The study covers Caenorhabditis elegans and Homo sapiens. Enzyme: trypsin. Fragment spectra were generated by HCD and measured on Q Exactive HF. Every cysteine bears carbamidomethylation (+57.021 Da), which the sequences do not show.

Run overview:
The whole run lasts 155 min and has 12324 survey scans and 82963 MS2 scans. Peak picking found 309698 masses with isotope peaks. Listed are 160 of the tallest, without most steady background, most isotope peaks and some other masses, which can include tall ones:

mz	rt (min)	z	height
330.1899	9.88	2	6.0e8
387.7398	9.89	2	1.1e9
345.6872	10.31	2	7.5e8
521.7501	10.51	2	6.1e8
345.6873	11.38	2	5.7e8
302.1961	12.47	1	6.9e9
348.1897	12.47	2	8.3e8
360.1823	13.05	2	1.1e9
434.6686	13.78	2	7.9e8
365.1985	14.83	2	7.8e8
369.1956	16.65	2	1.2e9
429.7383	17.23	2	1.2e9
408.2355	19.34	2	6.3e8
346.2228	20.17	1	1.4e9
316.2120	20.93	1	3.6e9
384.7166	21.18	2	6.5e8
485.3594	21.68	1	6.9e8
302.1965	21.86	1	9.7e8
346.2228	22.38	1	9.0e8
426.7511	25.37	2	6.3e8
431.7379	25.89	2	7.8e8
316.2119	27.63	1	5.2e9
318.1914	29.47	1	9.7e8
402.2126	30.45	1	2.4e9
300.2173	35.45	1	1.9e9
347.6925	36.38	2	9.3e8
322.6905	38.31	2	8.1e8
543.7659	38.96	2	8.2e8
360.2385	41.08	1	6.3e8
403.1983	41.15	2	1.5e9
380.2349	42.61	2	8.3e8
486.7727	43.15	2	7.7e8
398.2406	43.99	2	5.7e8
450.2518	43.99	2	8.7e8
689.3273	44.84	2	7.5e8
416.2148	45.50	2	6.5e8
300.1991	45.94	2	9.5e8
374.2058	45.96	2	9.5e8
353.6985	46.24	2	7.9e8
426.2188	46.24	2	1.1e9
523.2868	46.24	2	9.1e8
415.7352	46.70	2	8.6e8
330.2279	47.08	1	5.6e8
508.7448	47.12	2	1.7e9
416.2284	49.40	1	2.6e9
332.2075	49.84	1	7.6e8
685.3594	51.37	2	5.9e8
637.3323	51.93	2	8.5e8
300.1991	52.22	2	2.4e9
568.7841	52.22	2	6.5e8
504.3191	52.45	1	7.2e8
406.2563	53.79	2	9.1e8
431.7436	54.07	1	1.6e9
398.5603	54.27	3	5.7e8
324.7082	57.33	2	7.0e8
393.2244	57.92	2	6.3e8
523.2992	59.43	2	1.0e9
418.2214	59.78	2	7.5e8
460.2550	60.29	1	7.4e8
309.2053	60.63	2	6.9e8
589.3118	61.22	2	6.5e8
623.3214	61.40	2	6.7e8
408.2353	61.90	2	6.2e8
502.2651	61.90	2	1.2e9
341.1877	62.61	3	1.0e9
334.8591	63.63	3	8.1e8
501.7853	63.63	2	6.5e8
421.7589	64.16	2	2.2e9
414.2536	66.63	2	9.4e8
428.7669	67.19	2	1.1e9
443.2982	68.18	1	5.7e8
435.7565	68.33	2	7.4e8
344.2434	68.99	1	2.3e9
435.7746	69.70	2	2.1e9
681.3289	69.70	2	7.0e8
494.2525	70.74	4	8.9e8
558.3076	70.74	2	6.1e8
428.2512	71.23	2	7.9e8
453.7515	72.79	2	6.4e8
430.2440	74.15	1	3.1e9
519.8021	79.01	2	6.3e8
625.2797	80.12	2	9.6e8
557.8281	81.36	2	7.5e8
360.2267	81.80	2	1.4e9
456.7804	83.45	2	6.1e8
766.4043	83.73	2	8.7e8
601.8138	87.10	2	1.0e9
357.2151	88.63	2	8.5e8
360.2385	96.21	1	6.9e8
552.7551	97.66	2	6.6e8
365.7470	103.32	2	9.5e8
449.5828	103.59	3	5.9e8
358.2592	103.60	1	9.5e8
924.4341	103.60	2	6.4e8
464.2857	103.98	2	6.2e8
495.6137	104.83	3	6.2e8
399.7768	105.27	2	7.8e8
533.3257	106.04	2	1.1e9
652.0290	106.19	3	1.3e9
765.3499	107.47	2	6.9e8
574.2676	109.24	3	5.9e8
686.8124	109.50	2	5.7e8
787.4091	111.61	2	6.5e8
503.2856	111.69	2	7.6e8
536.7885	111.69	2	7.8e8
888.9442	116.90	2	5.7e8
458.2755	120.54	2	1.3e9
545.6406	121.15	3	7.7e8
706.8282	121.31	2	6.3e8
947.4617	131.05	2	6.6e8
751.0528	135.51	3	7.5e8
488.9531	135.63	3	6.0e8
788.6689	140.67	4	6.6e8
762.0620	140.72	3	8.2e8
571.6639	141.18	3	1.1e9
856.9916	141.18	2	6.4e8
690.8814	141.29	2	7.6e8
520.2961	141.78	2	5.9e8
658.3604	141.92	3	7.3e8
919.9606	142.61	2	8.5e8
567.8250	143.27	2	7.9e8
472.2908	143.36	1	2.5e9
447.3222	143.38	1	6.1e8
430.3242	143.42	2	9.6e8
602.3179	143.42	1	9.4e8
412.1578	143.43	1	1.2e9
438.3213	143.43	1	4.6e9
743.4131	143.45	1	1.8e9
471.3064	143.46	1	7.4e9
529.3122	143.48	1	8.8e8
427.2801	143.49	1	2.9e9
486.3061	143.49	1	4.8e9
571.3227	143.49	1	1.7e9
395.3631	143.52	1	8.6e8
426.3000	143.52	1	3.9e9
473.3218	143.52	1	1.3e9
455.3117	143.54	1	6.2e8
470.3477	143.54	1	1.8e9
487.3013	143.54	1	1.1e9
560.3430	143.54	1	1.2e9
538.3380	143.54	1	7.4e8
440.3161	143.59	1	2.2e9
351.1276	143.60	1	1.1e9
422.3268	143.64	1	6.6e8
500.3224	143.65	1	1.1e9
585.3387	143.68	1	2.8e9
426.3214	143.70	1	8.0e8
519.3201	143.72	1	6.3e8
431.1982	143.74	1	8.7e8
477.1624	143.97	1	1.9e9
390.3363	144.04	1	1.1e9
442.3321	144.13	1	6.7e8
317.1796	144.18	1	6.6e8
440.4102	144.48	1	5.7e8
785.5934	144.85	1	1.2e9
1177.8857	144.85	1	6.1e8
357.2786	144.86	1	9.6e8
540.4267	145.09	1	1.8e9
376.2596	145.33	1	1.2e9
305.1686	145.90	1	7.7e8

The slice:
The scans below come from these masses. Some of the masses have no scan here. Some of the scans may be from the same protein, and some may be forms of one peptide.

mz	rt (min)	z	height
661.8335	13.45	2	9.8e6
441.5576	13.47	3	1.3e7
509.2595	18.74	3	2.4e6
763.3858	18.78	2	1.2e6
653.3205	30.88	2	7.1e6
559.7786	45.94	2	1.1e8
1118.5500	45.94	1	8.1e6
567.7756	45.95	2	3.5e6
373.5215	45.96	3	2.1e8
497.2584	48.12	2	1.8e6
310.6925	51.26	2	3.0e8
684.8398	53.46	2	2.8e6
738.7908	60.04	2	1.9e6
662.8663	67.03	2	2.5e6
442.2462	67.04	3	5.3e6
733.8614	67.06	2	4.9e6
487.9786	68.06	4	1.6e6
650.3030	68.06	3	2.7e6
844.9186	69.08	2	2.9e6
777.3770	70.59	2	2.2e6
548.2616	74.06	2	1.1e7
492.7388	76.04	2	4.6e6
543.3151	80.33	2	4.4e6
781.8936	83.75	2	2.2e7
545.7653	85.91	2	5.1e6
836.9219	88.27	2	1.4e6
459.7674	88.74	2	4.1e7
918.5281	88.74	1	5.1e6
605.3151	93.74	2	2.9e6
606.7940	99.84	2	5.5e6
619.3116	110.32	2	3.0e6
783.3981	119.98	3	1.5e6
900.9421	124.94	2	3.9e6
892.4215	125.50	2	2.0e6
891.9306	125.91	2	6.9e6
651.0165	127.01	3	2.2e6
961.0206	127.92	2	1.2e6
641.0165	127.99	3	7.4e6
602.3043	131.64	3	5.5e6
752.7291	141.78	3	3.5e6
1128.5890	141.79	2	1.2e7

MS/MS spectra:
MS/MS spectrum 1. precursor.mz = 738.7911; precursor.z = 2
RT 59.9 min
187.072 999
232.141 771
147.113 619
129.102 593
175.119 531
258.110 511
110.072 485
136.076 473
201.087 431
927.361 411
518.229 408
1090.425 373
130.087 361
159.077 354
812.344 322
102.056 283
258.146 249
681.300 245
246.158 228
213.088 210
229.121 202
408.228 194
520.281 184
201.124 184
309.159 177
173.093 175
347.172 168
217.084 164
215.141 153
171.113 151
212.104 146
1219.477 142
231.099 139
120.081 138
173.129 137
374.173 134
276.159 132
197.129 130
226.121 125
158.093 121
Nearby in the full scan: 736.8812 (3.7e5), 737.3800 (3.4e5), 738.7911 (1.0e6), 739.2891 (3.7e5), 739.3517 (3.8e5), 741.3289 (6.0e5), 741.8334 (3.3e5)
Best hit: DAAEYDMYGNN[Deamidated]GR
Chance of being right: 0.98
Assigned peaks:
- y_1, 175.119
- y_2, 232.141
- y_3, 347.172
- y_5, 518.229
- y_6, 681.300
- y_7, 812.344
- y_8, 927.361
- y_9, 1090.425
- y_10, 1219.477
- b_2, 187.072
- b_3, 258.110
- y_1-NH3, 158.093
- a_2, 159.077
- internal-AE-CO, 173.093
- internal-AE, 201.087
- imm E, 102.056
- imm Y, 136.076

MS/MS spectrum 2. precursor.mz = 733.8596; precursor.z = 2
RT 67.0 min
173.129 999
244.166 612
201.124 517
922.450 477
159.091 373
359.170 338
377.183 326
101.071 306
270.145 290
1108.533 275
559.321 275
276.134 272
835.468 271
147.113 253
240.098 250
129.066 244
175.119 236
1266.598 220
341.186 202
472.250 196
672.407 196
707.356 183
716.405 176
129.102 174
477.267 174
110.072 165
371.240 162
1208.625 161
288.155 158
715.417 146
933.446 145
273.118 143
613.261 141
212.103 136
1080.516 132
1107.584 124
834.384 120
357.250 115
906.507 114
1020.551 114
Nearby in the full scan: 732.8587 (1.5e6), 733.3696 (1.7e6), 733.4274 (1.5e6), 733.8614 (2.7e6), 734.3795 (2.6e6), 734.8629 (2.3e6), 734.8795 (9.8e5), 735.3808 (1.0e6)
Best hit: SISAWSQTEGSSVK
Chance of being right: 0.99
Assigned peaks:
- y_1, 147.113
- y_5, 477.267
- y_7, 707.356
- y_9, 922.450
- y_10, 1108.533
- y_12, 1266.598
- b_2, 201.124
- b_3, 288.155
- y_1-H2O, 129.102
- b_3-H2O, 270.145
- b_4-H2O, 341.186
- a_2, 173.129
- imm Q, 101.071
- imm W, 159.091

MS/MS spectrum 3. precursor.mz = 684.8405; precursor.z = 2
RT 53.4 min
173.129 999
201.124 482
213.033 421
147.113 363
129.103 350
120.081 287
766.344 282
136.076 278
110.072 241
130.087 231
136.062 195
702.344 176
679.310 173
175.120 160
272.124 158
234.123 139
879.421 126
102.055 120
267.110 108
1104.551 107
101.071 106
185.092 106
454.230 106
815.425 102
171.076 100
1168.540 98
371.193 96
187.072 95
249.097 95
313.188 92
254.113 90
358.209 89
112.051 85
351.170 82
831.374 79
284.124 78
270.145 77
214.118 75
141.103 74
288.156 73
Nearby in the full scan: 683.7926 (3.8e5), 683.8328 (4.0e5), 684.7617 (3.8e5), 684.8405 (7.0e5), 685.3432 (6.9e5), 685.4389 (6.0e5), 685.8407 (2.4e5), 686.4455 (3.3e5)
Best hit: SISTTLSAEQM[Oxidation]GK
Chance of being right: 0.99
Assigned peaks:
- y_1, 147.113
- y_3, 351.170
- y_6, 679.310
- y_7, 766.344
- y_8, 879.421
- y_11, 1168.540
- b_2, 201.124
- b_3, 288.156
- y_1-H2O, 129.103
- y_1-NH3, 130.087
- y_7-CH4SO, 702.344
- y_8-CH4SO, 815.425
- y_11-CH4SO, 1104.551
- b_3-H2O, 270.145
- b_4-H2O, 371.193
- a_2, 173.129
- imm Q, 101.071
- imm E, 102.055

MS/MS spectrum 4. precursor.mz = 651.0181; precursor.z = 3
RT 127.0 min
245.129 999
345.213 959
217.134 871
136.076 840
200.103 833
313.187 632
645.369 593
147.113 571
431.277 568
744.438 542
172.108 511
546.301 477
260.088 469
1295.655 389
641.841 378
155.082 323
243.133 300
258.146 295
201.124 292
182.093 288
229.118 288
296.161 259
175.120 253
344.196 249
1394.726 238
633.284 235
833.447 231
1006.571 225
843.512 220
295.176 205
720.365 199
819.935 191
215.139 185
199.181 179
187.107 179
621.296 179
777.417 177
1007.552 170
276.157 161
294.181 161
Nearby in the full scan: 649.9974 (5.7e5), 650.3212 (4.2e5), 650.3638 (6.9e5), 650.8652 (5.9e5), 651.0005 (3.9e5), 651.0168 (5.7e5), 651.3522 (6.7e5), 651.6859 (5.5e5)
Best hit: QAIPFVSSDYVVVDAGRK
Chance of being right: 0.99
Assigned peaks:
- y_1, 147.113
- y_4, 431.277
- y_5, 546.301
- y_6, 645.369
- y_7, 744.438
- y_8, 843.512
- y_9, 1006.571
- y_12, 1295.655
- y_13, 1394.726
- y_15 2+, 819.935
- b_2, 200.103
- b_3, 313.187
- b_2-H2O, 182.093
- b_3-H2O, 295.176
- b_3-NH3, 296.161
- a_2, 172.108
- internal-VS, 187.107
- internal-PF-CO, 217.134
- internal-PF, 245.129
- internal-PFV, 344.196
- internal-PFVSSD, 633.284
- imm Y, 136.076

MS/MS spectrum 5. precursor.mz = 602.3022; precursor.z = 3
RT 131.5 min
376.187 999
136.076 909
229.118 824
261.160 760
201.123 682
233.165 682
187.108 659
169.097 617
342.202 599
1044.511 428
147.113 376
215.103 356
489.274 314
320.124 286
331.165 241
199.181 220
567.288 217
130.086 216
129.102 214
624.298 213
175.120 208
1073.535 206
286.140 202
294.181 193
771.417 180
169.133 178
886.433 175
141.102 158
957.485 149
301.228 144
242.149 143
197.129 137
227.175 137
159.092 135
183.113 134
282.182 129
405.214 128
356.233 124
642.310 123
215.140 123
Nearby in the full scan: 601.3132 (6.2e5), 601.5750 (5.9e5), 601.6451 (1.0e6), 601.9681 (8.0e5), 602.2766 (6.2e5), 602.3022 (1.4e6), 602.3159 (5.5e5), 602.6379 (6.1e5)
Best hit: VDIDGFISADSGPHVFK isolated at M+1
Chance of being right: 0.99
Assigned peaks:
- y_1, 147.113
- y_2, 294.181
- y_3 2+, 197.129
- y_7, 771.417
- y_9, 957.485
- y_10, 1044.511
- b_2, 215.103
- y_1-H2O, 129.102
- y_1-NH3, 130.086
- a_2, 187.108
- internal-IDG, 286.140
- internal-DGF, 320.124
- internal-GFIS, 405.214

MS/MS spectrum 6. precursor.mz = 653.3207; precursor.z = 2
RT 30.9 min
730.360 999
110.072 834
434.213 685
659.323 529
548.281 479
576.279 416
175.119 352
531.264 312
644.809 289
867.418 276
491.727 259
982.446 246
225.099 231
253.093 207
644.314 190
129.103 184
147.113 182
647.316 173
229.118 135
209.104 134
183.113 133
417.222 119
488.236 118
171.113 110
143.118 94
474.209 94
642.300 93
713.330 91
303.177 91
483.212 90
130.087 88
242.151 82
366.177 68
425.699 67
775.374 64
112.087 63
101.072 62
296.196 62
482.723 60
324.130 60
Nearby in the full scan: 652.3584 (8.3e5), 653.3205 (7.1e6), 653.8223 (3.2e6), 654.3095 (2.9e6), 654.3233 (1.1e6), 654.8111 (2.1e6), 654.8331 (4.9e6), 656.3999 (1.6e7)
Best hit: [Gln->pyro-Glu]-QVIDHAQNNQR
Chance of being right: 0.99
Assigned peaks:
- y_1, 175.119
- y_2, 303.177
- y_3, 417.222
- y_4, 531.264
- y_5, 659.323
- y_6, 730.360
- y_7, 867.418
- y_7 2+, 434.213
- y_8, 982.446
- y_8 2+, 491.727
- b_5, 576.279
- b_6, 647.316
- b_7, 775.374
- y_5-NH3, 642.300
- y_6-NH3, 713.330
- y_7-NH3 2+, 425.699
- y_8-H2O 2+, 482.723
- y_8-NH3 2+, 483.212
- a_2, 183.113
- a_3, 296.196
- a_5, 548.281
- p-H2O 2+, 644.314
- p-NH3 2+, 644.809
- internal-HA, 209.104
- internal-DH-CO, 225.099
- internal-ID, 229.118
- internal-DH, 253.093
- internal-DHA, 324.130
- internal-IDH, 366.177
- imm Q, 101.072
- imm H, 110.072
- imm R-NH3, 112.087

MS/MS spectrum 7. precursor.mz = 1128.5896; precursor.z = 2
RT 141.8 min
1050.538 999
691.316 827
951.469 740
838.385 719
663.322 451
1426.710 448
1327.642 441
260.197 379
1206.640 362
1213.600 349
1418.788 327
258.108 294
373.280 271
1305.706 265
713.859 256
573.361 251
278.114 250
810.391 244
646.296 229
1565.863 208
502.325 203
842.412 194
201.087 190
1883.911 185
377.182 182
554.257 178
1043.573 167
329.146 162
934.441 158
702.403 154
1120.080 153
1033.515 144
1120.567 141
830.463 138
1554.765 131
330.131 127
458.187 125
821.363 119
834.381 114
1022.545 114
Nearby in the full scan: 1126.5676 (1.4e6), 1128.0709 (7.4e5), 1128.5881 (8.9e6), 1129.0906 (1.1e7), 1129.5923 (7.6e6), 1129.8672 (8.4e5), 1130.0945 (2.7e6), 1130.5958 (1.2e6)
Best hit: [Gln->pyro-Glu]-QLTNNHFLVYNVQEAELIK
Chance of being right: 0.99
Assigned peaks:
- y_2, 260.197
- y_3, 373.280
- y_4, 502.325
- y_5, 573.361
- y_6, 702.403
- y_7, 830.463
- y_9, 1043.573
- y_10, 1206.640
- y_11, 1305.706
- y_12, 1418.788
- y_13, 1565.863
- b_5, 554.257
- b_6, 691.316
- b_7, 838.385
- b_8, 951.469
- b_9, 1050.538
- b_10, 1213.600
- b_11, 1327.642
- b_12, 1426.710
- b_12 2+, 713.859
- b_13, 1554.765
- b_14 2+, 842.412
- b_7-NH3, 821.363
- b_8-NH3, 934.441
- b_9-NH3, 1033.515
- a_6, 663.322
- a_7, 810.391
- a_9, 1022.545
- p-NH3 2+, 1120.080
- internal-EA, 201.087
- internal-QE, 258.108
- internal-YN, 278.114
- internal-QEA, 329.146
- internal-EAE, 330.131
- internal-VYN, 377.182
- internal-QEAE, 458.187

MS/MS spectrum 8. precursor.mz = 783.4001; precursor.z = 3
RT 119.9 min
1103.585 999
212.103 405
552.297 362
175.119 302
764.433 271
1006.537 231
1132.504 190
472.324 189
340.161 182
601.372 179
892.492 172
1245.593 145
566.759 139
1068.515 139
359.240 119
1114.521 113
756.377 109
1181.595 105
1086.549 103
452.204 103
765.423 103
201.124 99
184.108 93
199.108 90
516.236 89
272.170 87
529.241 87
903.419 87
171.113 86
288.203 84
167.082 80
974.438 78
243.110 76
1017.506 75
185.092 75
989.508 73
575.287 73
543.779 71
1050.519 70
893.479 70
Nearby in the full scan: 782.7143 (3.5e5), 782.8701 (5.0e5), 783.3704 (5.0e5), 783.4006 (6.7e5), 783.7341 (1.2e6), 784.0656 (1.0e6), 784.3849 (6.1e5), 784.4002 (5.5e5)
Best hit: TPGSLHYM[Oxidation]ATGIPNQYEIALR
Chance of being right: 0.99
Assigned peaks:
- y_1, 175.119
- y_2, 288.203
- y_3, 359.240
- y_4, 472.324
- y_5, 601.372
- y_6, 764.433
- y_7, 892.492
- y_8, 1006.537
- y_9, 1103.585
- y_9 2+, 552.297
- b_2, 199.108
- b_7, 756.377
- b_8, 903.419
- b_8 2+, 452.204
- b_9, 974.438
- b_11, 1132.504
- b_11 2+, 566.759
- b_12, 1245.593
- y_8-NH3, 989.508
- y_9-NH3, 1086.549
- y_9-NH3 2+, 543.779
- b_6-H2O, 575.287
- b_10-H2O 2+, 529.241
- b_11-CH4SO, 1068.515
- b_12-CH4SO, 1181.595
- a_2, 171.113
- internal-PN-CO, 184.108
- internal-SL, 201.124
- internal-PN, 212.103
- internal-NQ, 243.110
- internal-PNQ, 340.161

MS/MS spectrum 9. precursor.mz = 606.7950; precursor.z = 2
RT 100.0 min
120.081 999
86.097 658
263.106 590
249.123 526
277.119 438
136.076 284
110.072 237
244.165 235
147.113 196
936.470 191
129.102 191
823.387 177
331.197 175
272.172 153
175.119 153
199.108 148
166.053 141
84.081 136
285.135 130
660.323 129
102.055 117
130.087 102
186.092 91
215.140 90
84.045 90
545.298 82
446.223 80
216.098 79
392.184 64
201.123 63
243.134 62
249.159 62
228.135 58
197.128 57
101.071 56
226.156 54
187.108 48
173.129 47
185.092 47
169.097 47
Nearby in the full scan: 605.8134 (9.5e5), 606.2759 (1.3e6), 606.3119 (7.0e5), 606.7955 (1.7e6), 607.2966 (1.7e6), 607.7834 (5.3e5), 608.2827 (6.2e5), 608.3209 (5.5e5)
Best hit: FELYDVDSPK
Chance of being right: 0.99
Assigned peaks:
- y_1, 147.113
- y_2, 244.165
- y_3, 331.197
- y_4, 446.223
- y_5, 545.298
- y_6, 660.323
- y_7, 823.387
- y_8, 936.470
- b_2, 277.119
- y_1-H2O, 129.102
- y_1-NH3, 130.087
- y_2-H2O, 226.156
- a_2, 249.123
- internal-SP, 185.092
- internal-EL-CO, 215.140
- internal-EL, 243.134
- internal-LYD, 392.184
- imm E-H2O, 84.045
- imm K-NH3, 84.081
- imm L/I, 86.097
- imm E, 102.055
- imm F, 120.081
- imm Y, 136.076

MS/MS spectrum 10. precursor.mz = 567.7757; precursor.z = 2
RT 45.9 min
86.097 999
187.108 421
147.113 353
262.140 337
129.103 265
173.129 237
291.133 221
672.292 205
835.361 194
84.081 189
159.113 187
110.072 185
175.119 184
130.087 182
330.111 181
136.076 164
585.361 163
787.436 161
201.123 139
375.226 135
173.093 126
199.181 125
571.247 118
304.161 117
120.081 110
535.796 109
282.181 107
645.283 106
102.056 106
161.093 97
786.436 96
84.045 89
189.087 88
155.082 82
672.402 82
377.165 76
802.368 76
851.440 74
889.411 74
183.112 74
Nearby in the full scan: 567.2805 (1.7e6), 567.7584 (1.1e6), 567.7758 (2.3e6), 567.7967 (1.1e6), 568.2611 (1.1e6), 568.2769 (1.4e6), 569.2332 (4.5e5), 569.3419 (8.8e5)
Best hit: unknown

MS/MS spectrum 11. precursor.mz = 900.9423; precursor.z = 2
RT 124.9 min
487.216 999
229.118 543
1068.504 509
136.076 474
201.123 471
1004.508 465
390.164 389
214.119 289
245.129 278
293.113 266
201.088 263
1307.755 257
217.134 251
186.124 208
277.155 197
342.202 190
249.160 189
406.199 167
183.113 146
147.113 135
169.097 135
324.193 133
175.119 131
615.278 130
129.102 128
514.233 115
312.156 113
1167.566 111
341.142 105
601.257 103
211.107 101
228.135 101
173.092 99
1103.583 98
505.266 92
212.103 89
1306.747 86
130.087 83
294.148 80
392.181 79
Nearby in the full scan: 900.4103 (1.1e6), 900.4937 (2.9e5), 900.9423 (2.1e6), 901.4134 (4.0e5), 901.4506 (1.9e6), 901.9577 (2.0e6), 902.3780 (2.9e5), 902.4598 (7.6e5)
Best hit: EVLYEVPDQLTGYM[Oxidation]K
Chance of being right: 0.99
Assigned peaks:
- y_1, 147.113
- y_2, 294.148
- y_4, 514.233
- y_5, 615.278
- y_9, 1068.504
- y_10, 1167.566
- b_2, 229.118
- b_3, 342.202
- b_4, 505.266
- y_1-H2O, 129.102
- y_1-NH3, 130.087
- y_9-CH4SO, 1004.508
- b_2-H2O, 211.107
- b_3-H2O, 324.193
- a_2, 201.123
- internal-VPD, 312.156
- internal-YEV, 392.181
- internal-LYE, 406.199
- imm Y, 136.076

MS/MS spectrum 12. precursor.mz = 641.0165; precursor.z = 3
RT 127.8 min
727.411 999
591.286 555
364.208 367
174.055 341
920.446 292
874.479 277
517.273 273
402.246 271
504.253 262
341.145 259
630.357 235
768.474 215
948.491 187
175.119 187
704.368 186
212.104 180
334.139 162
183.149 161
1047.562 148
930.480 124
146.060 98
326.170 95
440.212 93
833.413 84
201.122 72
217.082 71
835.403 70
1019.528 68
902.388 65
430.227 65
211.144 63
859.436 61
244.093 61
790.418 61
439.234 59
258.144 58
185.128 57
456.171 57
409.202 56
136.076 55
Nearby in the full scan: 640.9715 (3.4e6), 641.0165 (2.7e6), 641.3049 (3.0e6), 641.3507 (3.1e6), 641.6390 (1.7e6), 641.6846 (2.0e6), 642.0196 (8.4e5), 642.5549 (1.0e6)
Best hit: LPNHQTVSAVFPLDLNR
Chance of being right: 0.99
Assigned peaks:
- y_1, 175.119
- y_3, 402.246
- y_4, 517.273
- y_5, 630.357
- y_6, 727.411
- y_6 2+, 364.208
- y_7, 874.479
- b_2, 211.144
- b_7, 790.418
- b_8 2+, 439.234
- b_9, 948.491
- b_10, 1047.562
- b_8-H2O, 859.436
- b_8-H2O 2+, 430.227
- b_9-H2O, 930.480
- a_2, 183.149
- internal-TV, 201.122
- internal-PN, 212.104
- internal-VSA, 258.144
- internal-PLD, 326.170

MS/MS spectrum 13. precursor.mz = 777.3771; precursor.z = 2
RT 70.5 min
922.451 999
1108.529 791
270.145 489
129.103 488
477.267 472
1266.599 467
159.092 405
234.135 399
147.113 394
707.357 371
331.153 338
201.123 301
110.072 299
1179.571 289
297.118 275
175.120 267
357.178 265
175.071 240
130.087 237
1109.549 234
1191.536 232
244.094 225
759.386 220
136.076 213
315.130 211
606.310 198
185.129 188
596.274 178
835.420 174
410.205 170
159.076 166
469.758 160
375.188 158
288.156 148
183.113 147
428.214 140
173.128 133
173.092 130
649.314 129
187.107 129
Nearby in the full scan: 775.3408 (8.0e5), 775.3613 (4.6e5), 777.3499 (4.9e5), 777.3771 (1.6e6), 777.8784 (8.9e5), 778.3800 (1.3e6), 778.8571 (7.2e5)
Compared with scan 2, this peptide measures about 87.04 Da heavier. Recurring here: scan 2's y_1, y_5, y_7, y_9, y_10 and y_12. Moved by the same mass: that scan's b_2 to 288.156 (b_3 here), b_3 to 375.188 (b_4 here).
Best hit: SSISAWSQTEGSSVK
Chance of being right: 0.99
Assigned peaks:
- y_1, 147.113
- y_5, 477.267
- y_6, 606.310
- y_7, 707.357
- y_8, 835.420
- y_9, 922.451
- y_10, 1108.529
- y_11, 1179.571
- y_12, 1266.599
- b_2, 175.071
- b_3, 288.156
- b_4, 375.188
- y_1-H2O, 129.103
- y_1-NH3, 130.087
- b_3-H2O, 270.145
- b_4-H2O, 357.178
- b_5-H2O, 428.214
- internal-SA, 159.076
- internal-SI-CO, 173.128
- internal-SI-H2O, 183.113
- internal-SV, 187.107
- internal-SI, 201.123
- imm W, 159.092

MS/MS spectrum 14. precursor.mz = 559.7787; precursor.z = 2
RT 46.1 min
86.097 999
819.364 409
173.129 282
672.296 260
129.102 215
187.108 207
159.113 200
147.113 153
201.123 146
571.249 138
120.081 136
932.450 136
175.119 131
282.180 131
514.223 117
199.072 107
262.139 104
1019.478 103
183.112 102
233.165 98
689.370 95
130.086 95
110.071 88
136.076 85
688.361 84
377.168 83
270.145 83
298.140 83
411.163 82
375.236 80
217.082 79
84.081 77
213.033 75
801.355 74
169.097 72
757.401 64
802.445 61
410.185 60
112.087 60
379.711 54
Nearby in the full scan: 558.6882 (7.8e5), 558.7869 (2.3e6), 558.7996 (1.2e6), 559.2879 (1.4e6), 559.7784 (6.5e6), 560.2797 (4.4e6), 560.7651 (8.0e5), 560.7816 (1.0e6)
Best hit: VSIFTGHDDK
Chance of being right: 0.99
Assigned peaks:
- y_1, 147.113
- y_2, 262.139
- y_3, 377.168
- y_4, 514.223
- y_5, 571.249
- y_6, 672.296
- y_7, 819.364
- y_7 2+, 410.185
- y_8, 932.450
- y_9, 1019.478
- b_2, 187.108
- y_1-H2O, 129.102
- y_1-NH3, 130.086
- y_7-H2O, 801.355
- b_2-H2O, 169.097
- b_3-H2O, 282.180
- a_2, 159.113
- internal-SI-CO, 173.129
- internal-SI-H2O, 183.112
- internal-SI, 201.123
- internal-TGHD, 411.163
- imm K-NH3, 84.081
- imm L/I, 86.097
- imm H, 110.071
- imm F, 120.081

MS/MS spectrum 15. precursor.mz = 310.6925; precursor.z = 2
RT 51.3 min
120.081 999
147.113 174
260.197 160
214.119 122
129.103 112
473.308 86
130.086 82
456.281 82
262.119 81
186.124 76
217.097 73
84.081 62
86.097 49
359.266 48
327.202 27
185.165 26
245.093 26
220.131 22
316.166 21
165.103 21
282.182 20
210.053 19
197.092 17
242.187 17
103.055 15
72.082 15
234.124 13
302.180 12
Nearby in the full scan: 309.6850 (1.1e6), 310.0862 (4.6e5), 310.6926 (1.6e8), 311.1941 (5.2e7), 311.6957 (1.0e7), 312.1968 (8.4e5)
Best hit: unidentified

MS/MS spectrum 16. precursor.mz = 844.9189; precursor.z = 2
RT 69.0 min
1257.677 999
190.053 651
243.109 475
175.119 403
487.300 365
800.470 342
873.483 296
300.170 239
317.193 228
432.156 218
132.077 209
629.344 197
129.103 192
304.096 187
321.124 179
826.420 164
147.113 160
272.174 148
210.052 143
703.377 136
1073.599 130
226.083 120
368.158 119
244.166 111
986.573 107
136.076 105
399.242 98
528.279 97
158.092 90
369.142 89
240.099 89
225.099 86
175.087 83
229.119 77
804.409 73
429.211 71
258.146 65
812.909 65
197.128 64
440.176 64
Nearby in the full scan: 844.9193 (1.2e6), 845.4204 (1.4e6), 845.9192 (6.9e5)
Best hit: [Acetyl]-M[Oxidation]NQPSSLGLTDSRPK
Chance of being right: 0.99
Assigned peaks:
- y_1, 147.113
- y_2, 244.166
- y_4, 487.300
- y_6, 703.377
- y_8, 873.483
- y_9, 986.573
- y_10, 1073.599
- y_12, 1257.677
- y_12 2+, 629.344
- b_1, 190.053
- b_2, 304.096
- b_3, 432.156
- y_1-H2O, 129.103
- b_2-CH4SO, 240.099
- b_3-CH4SO, 368.158
- internal-NQ, 243.109
- internal-SLG, 258.146

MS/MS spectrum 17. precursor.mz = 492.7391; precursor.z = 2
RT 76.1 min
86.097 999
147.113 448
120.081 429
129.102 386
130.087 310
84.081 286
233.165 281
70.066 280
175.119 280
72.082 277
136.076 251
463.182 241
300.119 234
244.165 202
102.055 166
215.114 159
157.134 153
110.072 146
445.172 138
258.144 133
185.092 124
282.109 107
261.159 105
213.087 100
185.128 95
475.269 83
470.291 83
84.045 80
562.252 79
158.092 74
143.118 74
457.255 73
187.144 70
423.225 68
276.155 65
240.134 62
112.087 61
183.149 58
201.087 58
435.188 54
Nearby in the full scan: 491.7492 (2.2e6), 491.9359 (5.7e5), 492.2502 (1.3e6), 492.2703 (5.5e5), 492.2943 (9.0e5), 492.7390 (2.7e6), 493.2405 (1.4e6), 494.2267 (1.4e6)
Best hit: no confident match

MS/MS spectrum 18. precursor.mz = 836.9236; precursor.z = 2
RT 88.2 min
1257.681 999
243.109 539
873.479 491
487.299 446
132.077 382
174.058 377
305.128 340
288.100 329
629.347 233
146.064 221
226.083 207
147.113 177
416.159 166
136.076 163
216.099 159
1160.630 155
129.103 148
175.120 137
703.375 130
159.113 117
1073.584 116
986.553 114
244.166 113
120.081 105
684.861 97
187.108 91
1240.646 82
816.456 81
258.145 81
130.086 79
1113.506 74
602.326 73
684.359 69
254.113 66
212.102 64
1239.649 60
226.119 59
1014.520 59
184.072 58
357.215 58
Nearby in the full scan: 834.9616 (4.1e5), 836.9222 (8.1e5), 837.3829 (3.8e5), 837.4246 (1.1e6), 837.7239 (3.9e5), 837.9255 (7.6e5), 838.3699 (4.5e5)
Relative to scan 16, this peptide measures about 15.99 Da lighter. Shared peaks include scan 16's y_2, y_4, y_6, y_8, y_9, y_10, y_12 and y_12 2+. Shifted by that mass: that scan's b_1 to 174.058, b_2 to 288.100, b_3 to 416.159.
Best hit: [Acetyl]-MNQPSSLGLTDSRPK
Chance of being right: 0.99
Assigned peaks:
- y_1, 147.113
- y_2, 244.166
- y_4, 487.299
- y_5, 602.326
- y_6, 703.375
- y_7, 816.456
- y_8, 873.479
- y_9, 986.553
- y_10, 1073.584
- y_11, 1160.630
- y_12, 1257.681
- y_12 2+, 629.347
- b_1, 174.058
- b_2, 288.100
- b_3, 416.159
- y_1-H2O, 129.103
- y_1-NH3, 130.086
- y_12-NH3, 1240.646
- y_13-H2O 2+, 684.359
- y_13-NH3 2+, 684.861
- a_1, 146.064
- internal-QP, 226.119
- internal-NQ, 243.109
- internal-SLG, 258.145

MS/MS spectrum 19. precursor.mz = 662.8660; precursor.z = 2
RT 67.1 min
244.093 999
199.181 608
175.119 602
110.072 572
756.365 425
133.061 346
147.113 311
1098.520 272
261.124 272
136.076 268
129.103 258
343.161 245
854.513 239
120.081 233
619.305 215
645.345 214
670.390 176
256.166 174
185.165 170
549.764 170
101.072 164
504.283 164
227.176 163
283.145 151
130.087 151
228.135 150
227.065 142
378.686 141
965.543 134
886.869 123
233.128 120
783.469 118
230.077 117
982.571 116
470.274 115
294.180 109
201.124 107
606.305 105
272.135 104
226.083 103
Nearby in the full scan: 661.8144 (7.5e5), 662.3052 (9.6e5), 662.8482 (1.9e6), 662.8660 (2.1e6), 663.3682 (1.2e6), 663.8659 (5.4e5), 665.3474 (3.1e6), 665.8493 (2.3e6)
Best hit: DQVQAISLHSVK
Chance of being right: 0.99
Assigned peaks:
- y_1, 147.113
- y_4, 470.274
- y_6, 670.390
- y_7, 783.469
- y_8, 854.513
- y_9, 982.571
- b_2, 244.093
- b_3, 343.161
- y_1-H2O, 129.103
- y_1-NH3, 130.087
- y_9-NH3, 965.543
- b_2-H2O, 226.083
- b_2-NH3, 227.065
- imm Q, 101.072
- imm H, 110.072

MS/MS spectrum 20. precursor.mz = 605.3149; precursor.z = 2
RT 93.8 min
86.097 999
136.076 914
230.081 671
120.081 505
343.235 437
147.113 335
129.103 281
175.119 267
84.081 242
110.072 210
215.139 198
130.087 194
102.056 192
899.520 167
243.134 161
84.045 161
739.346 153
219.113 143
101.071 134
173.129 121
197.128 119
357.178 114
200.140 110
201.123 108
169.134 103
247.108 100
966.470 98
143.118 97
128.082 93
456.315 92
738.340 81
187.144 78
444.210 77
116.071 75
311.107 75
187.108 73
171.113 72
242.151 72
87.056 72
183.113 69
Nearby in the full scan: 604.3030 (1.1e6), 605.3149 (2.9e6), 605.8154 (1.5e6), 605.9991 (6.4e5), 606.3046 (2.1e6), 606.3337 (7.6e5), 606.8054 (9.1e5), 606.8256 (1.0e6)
Best hit: YM[Oxidation]SDIQLPVK
Chance of being right: 0.90
Assigned peaks:
- y_1, 147.113
- y_3, 343.235
- y_4, 456.315
- y_8, 899.520
- b_2, 311.107
- y_1-H2O, 129.103
- y_1-NH3, 130.087
- b_2-CH4SO, 247.108
- internal-DIQ, 357.178
- internal-SDIQ, 444.210
- imm Q-NH3, 84.045
- imm K-NH3, 84.081
- imm L/I, 86.097
- imm Q, 101.071
- imm Y, 136.076

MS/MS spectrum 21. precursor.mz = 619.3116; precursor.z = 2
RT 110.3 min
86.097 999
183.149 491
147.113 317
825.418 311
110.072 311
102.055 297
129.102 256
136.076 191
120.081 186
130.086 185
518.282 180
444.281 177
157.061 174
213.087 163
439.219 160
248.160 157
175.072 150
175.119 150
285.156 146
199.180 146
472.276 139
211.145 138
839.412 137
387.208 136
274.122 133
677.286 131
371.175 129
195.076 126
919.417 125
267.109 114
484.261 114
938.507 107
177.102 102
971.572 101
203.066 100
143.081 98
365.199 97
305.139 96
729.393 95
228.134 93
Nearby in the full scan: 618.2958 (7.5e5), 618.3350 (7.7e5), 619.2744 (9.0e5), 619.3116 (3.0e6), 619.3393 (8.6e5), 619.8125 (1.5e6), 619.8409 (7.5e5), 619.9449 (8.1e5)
Best hit: SDPICIIYEK
Chance of being right: 0.60
Other candidates: SDPICLIYEK (0.35)
Leucine and isoleucine cannot be told apart here.
Assigned peaks, taking the likeliest candidate:
- y_1, 147.113
- y_3, 439.219
- y_6, 825.418
- y_7, 938.507
- y_8 2+, 518.282
- b_2, 203.066
- y_1-H2O, 129.102
- y_1-NH3, 130.086
- a_2, 175.072
- internal-PIC, 371.175
- internal-ICI, 387.208
- internal-PICI, 484.261
- imm L/I, 86.097
- imm E, 102.055
- imm Y, 136.076

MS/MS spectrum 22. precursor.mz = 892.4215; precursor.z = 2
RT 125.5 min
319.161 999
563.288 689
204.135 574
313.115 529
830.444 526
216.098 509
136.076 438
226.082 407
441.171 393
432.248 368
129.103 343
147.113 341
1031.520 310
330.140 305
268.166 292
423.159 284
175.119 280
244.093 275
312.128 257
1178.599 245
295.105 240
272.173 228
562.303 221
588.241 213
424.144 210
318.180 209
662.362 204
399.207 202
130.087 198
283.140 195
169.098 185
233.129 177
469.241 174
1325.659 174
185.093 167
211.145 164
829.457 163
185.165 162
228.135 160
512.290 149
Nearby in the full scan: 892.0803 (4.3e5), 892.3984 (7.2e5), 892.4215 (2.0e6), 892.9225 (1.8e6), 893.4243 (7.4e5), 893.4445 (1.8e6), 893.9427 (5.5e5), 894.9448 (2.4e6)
Best hit: ENSQFFSNPAVMIN[Deamidated]GK
Chance of being right: 0.99
Assigned peaks:
- y_1, 147.113
- y_2, 204.135
- y_3, 319.161
- y_4, 432.248
- y_5, 563.288
- y_6, 662.362
- y_8, 830.444
- y_10, 1031.520
- y_11, 1178.599
- y_12, 1325.659
- b_2, 244.093
- y_1-H2O, 129.103
- y_1-NH3, 130.087
- b_2-H2O, 226.082
- b_3-H2O, 313.115
- b_4-H2O, 441.171
- b_5-H2O, 588.241
- a_2, 216.098
- internal-PA, 169.098
- internal-PAV, 268.166
- internal-NPA, 283.140
- internal-NSQ, 330.140
- internal-PAVM, 399.207
- internal-PAVMI, 512.290

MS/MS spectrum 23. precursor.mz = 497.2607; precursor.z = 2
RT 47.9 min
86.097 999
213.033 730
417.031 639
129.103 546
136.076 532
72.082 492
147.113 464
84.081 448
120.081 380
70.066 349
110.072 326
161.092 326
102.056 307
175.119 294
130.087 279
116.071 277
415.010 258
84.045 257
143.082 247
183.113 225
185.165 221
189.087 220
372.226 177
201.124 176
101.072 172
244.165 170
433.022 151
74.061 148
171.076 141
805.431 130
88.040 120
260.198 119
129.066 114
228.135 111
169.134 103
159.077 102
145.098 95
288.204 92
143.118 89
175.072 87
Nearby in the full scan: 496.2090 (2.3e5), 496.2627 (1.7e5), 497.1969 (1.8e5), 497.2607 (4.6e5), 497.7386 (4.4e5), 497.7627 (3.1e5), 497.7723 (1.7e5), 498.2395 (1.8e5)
Best hit: STDDTTLLK
Chance of being right: 0.65
Assigned peaks:
- y_1, 147.113
- y_2, 260.198
- y_7, 805.431
- b_2, 189.087
- y_1-H2O, 129.103
- y_1-NH3, 130.087
- b_2-H2O, 171.076
- a_2, 161.092
- imm T, 74.061
- imm K-NH3, 84.081
- imm L/I, 86.097
- imm D, 88.040

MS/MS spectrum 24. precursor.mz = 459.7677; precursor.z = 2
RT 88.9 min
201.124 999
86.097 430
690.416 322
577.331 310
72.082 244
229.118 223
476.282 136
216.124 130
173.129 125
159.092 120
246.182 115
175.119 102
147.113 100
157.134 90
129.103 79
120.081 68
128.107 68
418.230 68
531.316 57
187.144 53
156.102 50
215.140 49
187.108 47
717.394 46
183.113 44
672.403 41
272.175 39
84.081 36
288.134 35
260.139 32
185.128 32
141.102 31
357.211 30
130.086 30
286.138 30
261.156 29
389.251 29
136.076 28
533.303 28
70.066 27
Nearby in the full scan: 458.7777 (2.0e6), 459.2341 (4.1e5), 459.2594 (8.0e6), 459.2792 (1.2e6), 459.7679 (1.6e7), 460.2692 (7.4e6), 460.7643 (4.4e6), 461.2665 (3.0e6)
Best hit: DILTSTIR
Chance of being right: 0.85
Assigned peaks:
- y_1, 175.119
- y_3, 389.251
- y_4, 476.282
- y_5, 577.331
- y_6, 690.416
- b_2, 229.118
- y_6-H2O, 672.403
- a_2, 201.124
- internal-LT-CO, 187.144
- internal-LT, 215.140
- imm L/I, 86.097

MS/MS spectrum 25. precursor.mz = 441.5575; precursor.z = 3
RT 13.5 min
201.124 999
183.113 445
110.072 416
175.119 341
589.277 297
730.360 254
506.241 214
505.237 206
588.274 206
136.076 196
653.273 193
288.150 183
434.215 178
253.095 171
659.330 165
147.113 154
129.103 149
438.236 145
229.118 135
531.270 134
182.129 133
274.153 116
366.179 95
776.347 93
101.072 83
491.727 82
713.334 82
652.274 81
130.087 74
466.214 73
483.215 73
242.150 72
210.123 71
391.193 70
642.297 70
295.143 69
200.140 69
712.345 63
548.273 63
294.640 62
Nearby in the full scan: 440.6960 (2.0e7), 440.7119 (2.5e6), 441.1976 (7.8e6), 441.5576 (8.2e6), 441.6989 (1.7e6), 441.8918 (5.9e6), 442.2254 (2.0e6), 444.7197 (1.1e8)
Compared with scan 6, this peptide measures about 17.02 Da heavier. The peaks in common include scan 6's y_1, y_4, y_5, y_6, y_7 2+ and y_8 2+.
Best hit: QVIDHAQNNQR
Chance of being right: 0.99
Assigned peaks:
- y_1, 175.119
- y_4, 531.270
- y_5, 659.330
- y_6, 730.360
- y_7 2+, 434.215
- y_8 2+, 491.727
- y_9 2+, 548.273
- y_5-NH3, 642.297
- y_6-NH3, 713.334
- y_8-NH3 2+, 483.215
- y_10-NH3 2+, 589.277
- b_2-H2O, 210.123
- b_4-H2O, 438.236
- b_5-H2O 2+, 288.150
- a_1, 101.072
- a_2, 200.140
- internal-IDH, 366.179
- imm H, 110.072

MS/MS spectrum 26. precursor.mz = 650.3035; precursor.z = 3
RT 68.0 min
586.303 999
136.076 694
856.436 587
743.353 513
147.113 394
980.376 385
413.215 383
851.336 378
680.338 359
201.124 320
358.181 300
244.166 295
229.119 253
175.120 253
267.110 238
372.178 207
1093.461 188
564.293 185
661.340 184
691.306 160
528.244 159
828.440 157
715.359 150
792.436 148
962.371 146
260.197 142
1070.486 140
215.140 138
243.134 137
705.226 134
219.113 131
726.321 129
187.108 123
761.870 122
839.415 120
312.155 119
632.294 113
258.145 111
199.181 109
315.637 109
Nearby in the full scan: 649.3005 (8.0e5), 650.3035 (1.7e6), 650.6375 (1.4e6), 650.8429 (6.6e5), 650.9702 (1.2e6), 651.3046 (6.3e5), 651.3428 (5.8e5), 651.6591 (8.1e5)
Best hit: NM[Oxidation]DRPIIIECYDHEK
Chance of being right: 0.99
Assigned peaks:
- y_1, 147.113
- y_3, 413.215
- y_4, 528.244
- y_5, 691.306
- y_6, 851.336
- y_7, 980.376
- y_8, 1093.461
- b_4 2+, 267.110
- b_5 2+, 315.637
- b_6, 743.353
- b_6 2+, 372.178
- b_7, 856.436
- y_2-H2O, 258.145
- y_7-H2O, 962.371
- b_6-NH3, 726.321
- b_7-CH4SO, 792.436
- b_7-NH3, 839.415
- a_6, 715.359
- a_7, 828.440
- internal-IE-CO, 215.140
- internal-IE, 243.134
- imm Y, 136.076

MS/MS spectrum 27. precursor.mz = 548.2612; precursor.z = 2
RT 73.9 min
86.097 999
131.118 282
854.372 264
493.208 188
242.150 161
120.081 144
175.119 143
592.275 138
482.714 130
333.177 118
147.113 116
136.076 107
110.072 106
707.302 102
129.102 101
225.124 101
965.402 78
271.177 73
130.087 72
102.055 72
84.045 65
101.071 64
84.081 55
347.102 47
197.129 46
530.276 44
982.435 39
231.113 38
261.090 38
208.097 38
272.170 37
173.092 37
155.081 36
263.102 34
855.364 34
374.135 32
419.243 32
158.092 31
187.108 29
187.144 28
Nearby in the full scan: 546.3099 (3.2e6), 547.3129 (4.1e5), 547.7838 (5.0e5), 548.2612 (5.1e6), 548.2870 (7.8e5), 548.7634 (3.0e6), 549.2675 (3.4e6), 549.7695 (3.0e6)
Best hit: IQFDVCGEK
Chance of being right: 0.99
Assigned peaks:
- y_1, 147.113
- y_3, 333.177
- y_4, 493.208
- y_5, 592.275
- y_6, 707.302
- y_7, 854.372
- y_8, 982.435
- b_2, 242.150
- y_1-H2O, 129.102
- y_1-NH3, 130.087
- y_8-NH3, 965.402
- y_8-H2O 2+, 482.714
- b_2-NH3, 225.124
- internal-FD, 263.102
- internal-CGE, 347.102
- imm E-H2O, 84.045
- imm K-NH3, 84.081
- imm L/I, 86.097
- imm Q, 101.071
- imm E, 102.055
- imm F, 120.081

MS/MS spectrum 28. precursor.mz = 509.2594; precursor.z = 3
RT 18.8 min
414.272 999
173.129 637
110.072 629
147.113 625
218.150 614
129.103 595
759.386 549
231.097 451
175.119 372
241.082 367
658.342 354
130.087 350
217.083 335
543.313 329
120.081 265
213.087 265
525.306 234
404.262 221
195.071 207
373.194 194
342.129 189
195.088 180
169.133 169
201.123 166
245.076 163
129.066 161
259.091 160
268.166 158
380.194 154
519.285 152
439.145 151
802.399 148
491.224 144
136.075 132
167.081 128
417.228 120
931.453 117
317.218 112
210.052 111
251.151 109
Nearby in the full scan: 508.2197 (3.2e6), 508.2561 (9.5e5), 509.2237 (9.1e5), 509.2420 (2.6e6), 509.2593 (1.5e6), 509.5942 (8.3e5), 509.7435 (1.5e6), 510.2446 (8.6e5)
Best hit: TVGHTVEGPEDTRK
Chance of being right: 0.99
Assigned peaks:
- y_1, 147.113
- y_3, 404.262
- y_4, 519.285
- y_6 2+, 373.194
- y_7, 802.399
- y_8, 931.453
- b_2, 201.123
- y_1-H2O, 129.103
- y_1-NH3, 130.087
- a_2, 173.129
- internal-PED, 342.129
- imm H, 110.072

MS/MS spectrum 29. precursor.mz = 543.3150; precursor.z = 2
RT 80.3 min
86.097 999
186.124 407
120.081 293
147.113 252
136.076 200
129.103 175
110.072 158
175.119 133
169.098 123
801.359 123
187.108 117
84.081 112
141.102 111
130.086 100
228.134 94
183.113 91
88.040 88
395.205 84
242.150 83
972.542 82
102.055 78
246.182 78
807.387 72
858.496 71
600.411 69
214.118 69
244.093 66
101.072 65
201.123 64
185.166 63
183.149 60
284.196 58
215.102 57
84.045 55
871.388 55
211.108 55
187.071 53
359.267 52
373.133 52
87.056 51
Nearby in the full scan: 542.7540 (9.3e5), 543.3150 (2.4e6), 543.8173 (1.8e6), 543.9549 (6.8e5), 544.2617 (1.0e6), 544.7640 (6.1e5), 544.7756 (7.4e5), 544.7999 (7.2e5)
Best hit: INEELQIVK
Chance of being right: 0.99
Assigned peaks:
- y_1, 147.113
- y_2, 246.182
- y_3, 359.267
- y_5, 600.411
- y_7, 858.496
- y_8, 972.542
- b_2, 228.134
- y_1-H2O, 129.103
- y_1-NH3, 130.086
- b_2-NH3, 211.108
- imm E-H2O, 84.045
- imm K-NH3, 84.081
- imm L/I, 86.097
- imm N, 87.056
- imm Q, 101.072
- imm E, 102.055

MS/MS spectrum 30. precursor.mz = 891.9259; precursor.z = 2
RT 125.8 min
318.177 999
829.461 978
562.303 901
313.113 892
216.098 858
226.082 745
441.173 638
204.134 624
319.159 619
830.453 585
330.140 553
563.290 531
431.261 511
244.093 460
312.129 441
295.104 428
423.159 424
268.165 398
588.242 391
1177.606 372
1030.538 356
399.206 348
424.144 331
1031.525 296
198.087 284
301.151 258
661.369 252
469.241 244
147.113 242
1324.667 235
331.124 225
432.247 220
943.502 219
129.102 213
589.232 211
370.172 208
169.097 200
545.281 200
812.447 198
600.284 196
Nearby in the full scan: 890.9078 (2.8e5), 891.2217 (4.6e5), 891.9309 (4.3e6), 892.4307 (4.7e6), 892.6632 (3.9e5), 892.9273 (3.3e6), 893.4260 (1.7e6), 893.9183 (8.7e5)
Compared with scan 22, this peptide measures about 0.99 Da lighter. Shared peaks include scan 22's b_2, y_1 and y_2. Shifted by that mass: that scan's y_3 to 318.177, y_4 to 431.261, y_5 to 562.303, y_6 to 661.369, y_8 to 829.461.
Best hit: ENSQFFSNPAVMINGK
Chance of being right: 0.99
Assigned peaks:
- y_1, 147.113
- y_2, 204.134
- y_3, 318.177
- y_4, 431.261
- y_5, 562.303
- y_6, 661.369
- y_8, 829.461
- y_9, 943.502
- y_10, 1030.538
- y_11, 1177.606
- y_12, 1324.667
- b_2, 244.093
- b_3, 331.124
- y_1-H2O, 129.102
- y_3-NH3, 301.151
- y_5-NH3, 545.281
- b_2-H2O, 226.082
- b_3-H2O, 313.113
- b_4-H2O, 441.173
- b_5-H2O, 588.242
- b_5-NH3, 589.232
- a_2, 216.098
- internal-PA, 169.097
- internal-PAV, 268.165
- internal-NSQ-H2O, 312.129
- internal-NSQ, 330.140
- internal-SNPA, 370.172
- internal-PAVM, 399.206

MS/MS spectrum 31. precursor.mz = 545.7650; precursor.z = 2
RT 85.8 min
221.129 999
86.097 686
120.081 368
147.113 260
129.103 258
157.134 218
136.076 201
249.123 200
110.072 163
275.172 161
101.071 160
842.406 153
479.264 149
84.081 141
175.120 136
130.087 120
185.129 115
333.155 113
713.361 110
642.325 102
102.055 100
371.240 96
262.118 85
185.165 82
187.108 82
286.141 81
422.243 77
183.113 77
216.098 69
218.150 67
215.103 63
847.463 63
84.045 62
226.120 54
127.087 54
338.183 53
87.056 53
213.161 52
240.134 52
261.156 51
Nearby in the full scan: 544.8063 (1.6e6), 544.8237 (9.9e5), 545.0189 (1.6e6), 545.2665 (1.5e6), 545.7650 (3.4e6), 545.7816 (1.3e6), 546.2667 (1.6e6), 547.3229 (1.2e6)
Best hit: TFEAYGFGAK
Chance of being right: 0.99
Assigned peaks:
- y_1, 147.113
- y_2, 218.150
- y_3, 275.172
- y_4, 422.243
- y_5, 479.264
- y_5 2+, 240.134
- y_6, 642.325
- y_7, 713.361
- y_8, 842.406
- b_2, 249.123
- y_1-H2O, 129.103
- y_1-NH3, 130.087
- a_2, 221.129
- internal-GFG, 262.118
- internal-GFGA, 333.155
- imm E-H2O, 84.045
- imm K-NH3, 84.081
- imm E, 102.055
- imm F, 120.081
- imm Y, 136.076

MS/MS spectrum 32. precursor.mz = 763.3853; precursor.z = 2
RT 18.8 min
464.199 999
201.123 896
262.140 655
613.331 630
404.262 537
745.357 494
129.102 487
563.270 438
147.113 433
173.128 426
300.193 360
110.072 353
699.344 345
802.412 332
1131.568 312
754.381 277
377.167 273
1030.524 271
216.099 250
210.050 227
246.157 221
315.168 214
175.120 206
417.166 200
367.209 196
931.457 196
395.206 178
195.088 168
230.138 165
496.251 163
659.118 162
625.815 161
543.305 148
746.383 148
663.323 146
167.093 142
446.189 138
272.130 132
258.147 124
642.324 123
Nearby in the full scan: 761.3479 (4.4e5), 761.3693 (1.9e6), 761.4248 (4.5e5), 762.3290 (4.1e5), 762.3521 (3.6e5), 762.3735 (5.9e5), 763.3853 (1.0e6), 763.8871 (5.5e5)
The same neutral mass as scan 28, in a different charge state and at about the same time. The peaks in common include scan 28's b_2, y_1, y_3, y_7 and y_8.
Best hit: TVGHTVEGPEDTRK
Chance of being right: 0.99
Assigned peaks:
- y_1, 147.113
- y_3, 404.262
- y_7, 802.412
- y_8, 931.457
- y_9, 1030.524
- y_10, 1131.568
- y_12 2+, 663.323
- b_2, 201.123
- b_3, 258.147
- b_4, 395.206
- b_5, 496.251
- y_1-H2O, 129.102
- y_11-H2O 2+, 625.815
- a_2, 173.128
- a_4, 367.209
- p-H2O 2+, 754.381
- imm H, 110.072

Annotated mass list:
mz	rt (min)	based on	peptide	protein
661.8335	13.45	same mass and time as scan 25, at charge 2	QVIDHAQNNQR	Proteobacterial sortase system OmpA family protein (Q966J4)
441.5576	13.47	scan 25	QVIDHAQNNQR	Proteobacterial sortase system OmpA family protein (Q966J4)
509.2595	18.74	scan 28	TVGHTVEGPEDTRK	F52B11.2
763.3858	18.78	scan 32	TVGHTVEGPEDTRK	F52B11.2
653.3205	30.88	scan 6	[Gln->pyro-Glu]-QVIDHAQNNQR	Proteobacterial sortase system OmpA family protein (Q966J4)
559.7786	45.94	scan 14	VSIFTGHDDK	CUB_2 domain-containing protein (Q17420)
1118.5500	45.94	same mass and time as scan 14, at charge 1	VSIFTGHDDK	CUB_2 domain-containing protein (Q17420)
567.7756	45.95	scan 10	unknown	-
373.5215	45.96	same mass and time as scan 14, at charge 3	VSIFTGHDDK	CUB_2 domain-containing protein (Q17420)
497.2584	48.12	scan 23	STDDTTLLK (uncertain)	CUB_2 domain-containing protein (Q17420), if the peptide is right
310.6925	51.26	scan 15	unknown	-
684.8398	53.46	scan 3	SISTTLSAEQM[Oxidation]GK	CUB_2 domain-containing protein (Q17420)
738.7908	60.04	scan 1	DAAEYDMYGNN[Deamidated]GR	syx-7
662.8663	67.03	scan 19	DQVQAISLHSVK	mnp-1
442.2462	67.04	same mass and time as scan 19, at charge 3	DQVQAISLHSVK	mnp-1
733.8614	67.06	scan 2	SISAWSQTEGSSVK	CUB_2 domain-containing protein (Q17420)
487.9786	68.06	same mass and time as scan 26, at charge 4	NM[Oxidation]DRPIIIECYDHEK	gem-4
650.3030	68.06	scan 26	NM[Oxidation]DRPIIIECYDHEK	gem-4
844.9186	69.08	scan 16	[Acetyl]-M[Oxidation]NQPSSLGLTDSRPK	gem-4
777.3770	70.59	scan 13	SSISAWSQTEGSSVK	CUB_2 domain-containing protein (Q17420)
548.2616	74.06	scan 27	IQFDVCGEK	gem-4
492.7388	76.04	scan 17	unknown	-
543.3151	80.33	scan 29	INEELQIVK	mnp-1
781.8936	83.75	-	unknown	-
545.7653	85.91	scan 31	TFEAYGFGAK	gem-4
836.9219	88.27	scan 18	[Acetyl]-MNQPSSLGLTDSRPK	gem-4
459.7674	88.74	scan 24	DILTSTIR	Proteobacterial sortase system OmpA family protein (Q966J4)
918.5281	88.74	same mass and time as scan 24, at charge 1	DILTSTIR	Proteobacterial sortase system OmpA family protein (Q966J4)
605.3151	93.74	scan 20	YM[Oxidation]SDIQLPVK	F52B11.2
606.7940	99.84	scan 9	FELYDVDSPK	gem-4
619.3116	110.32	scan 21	SDPICIIYEK (I or L uncertain)	gem-4
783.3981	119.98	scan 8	TPGSLHYM[Oxidation]ATGIPNQYEIALR	gem-4
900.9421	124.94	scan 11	EVLYEVPDQLTGYM[Oxidation]K	gem-4
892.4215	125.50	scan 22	ENSQFFSNPAVMIN[Deamidated]GK	CUB_2 domain-containing protein (Q17420)
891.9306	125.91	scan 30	ENSQFFSNPAVMINGK	CUB_2 domain-containing protein (Q17420)
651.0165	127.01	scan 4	QAIPFVSSDYVVVDAGRK	mnp-1
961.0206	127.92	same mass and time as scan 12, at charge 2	LPNHQTVSAVFPLDLNR	gem-4
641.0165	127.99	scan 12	LPNHQTVSAVFPLDLNR	gem-4
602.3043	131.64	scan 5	VDIDGFISADSGPHVFK isolated at M+1	mnp-1
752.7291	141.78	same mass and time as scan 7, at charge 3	[Gln->pyro-Glu]-QLTNNHFLVYNVQEAELIK	CUB_2 domain-containing protein (Q17420)
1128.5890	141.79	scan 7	[Gln->pyro-Glu]-QLTNNHFLVYNVQEAELIK	CUB_2 domain-containing protein (Q17420)

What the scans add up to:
- Scans 2, 3, 7, 13, 14, 22 and 30: 6 peptides of CUB_2 domain-containing protein (B0024.4, Q17420). These scans cover residues 94-106, 118-136, 162-176, 189-204 and 265-274 of its 390 residues. Scan 23 may belong here too.
- Scans 4, 5, 19 and 29: 4 peptides of Matrix non-peptidase homolog 1 (mnp-1, P46557). These scans cover residues 206-217, 266-282, 496-504 and 655-672 of its 781 residues.
- Scans 6, 24 and 25: 2 peptides of Proteobacterial sortase system OmpA family protein (CELE_F41B4.3, Q966J4). These scans cover residues 8-18 and 83-90 of its 134 residues.
- Scans 8, 9, 11, 12, 16, 18, 21, 26, 27 and 31: 9 peptides of Nicotinic receptor-associated protein 1 (gem-4, Q22422). These scans cover residues 1-15, 36-45, 102-111, 177-185, 241-255, 346-366, 380-406 and 552-566 of its 625 residues.
- Scans 20, 28 and 32: 2 peptides of Probable phosphomannomutase (F52B11.2, Q9XUE6). These scans cover residues 112-121 and 231-244 of its 254 residues.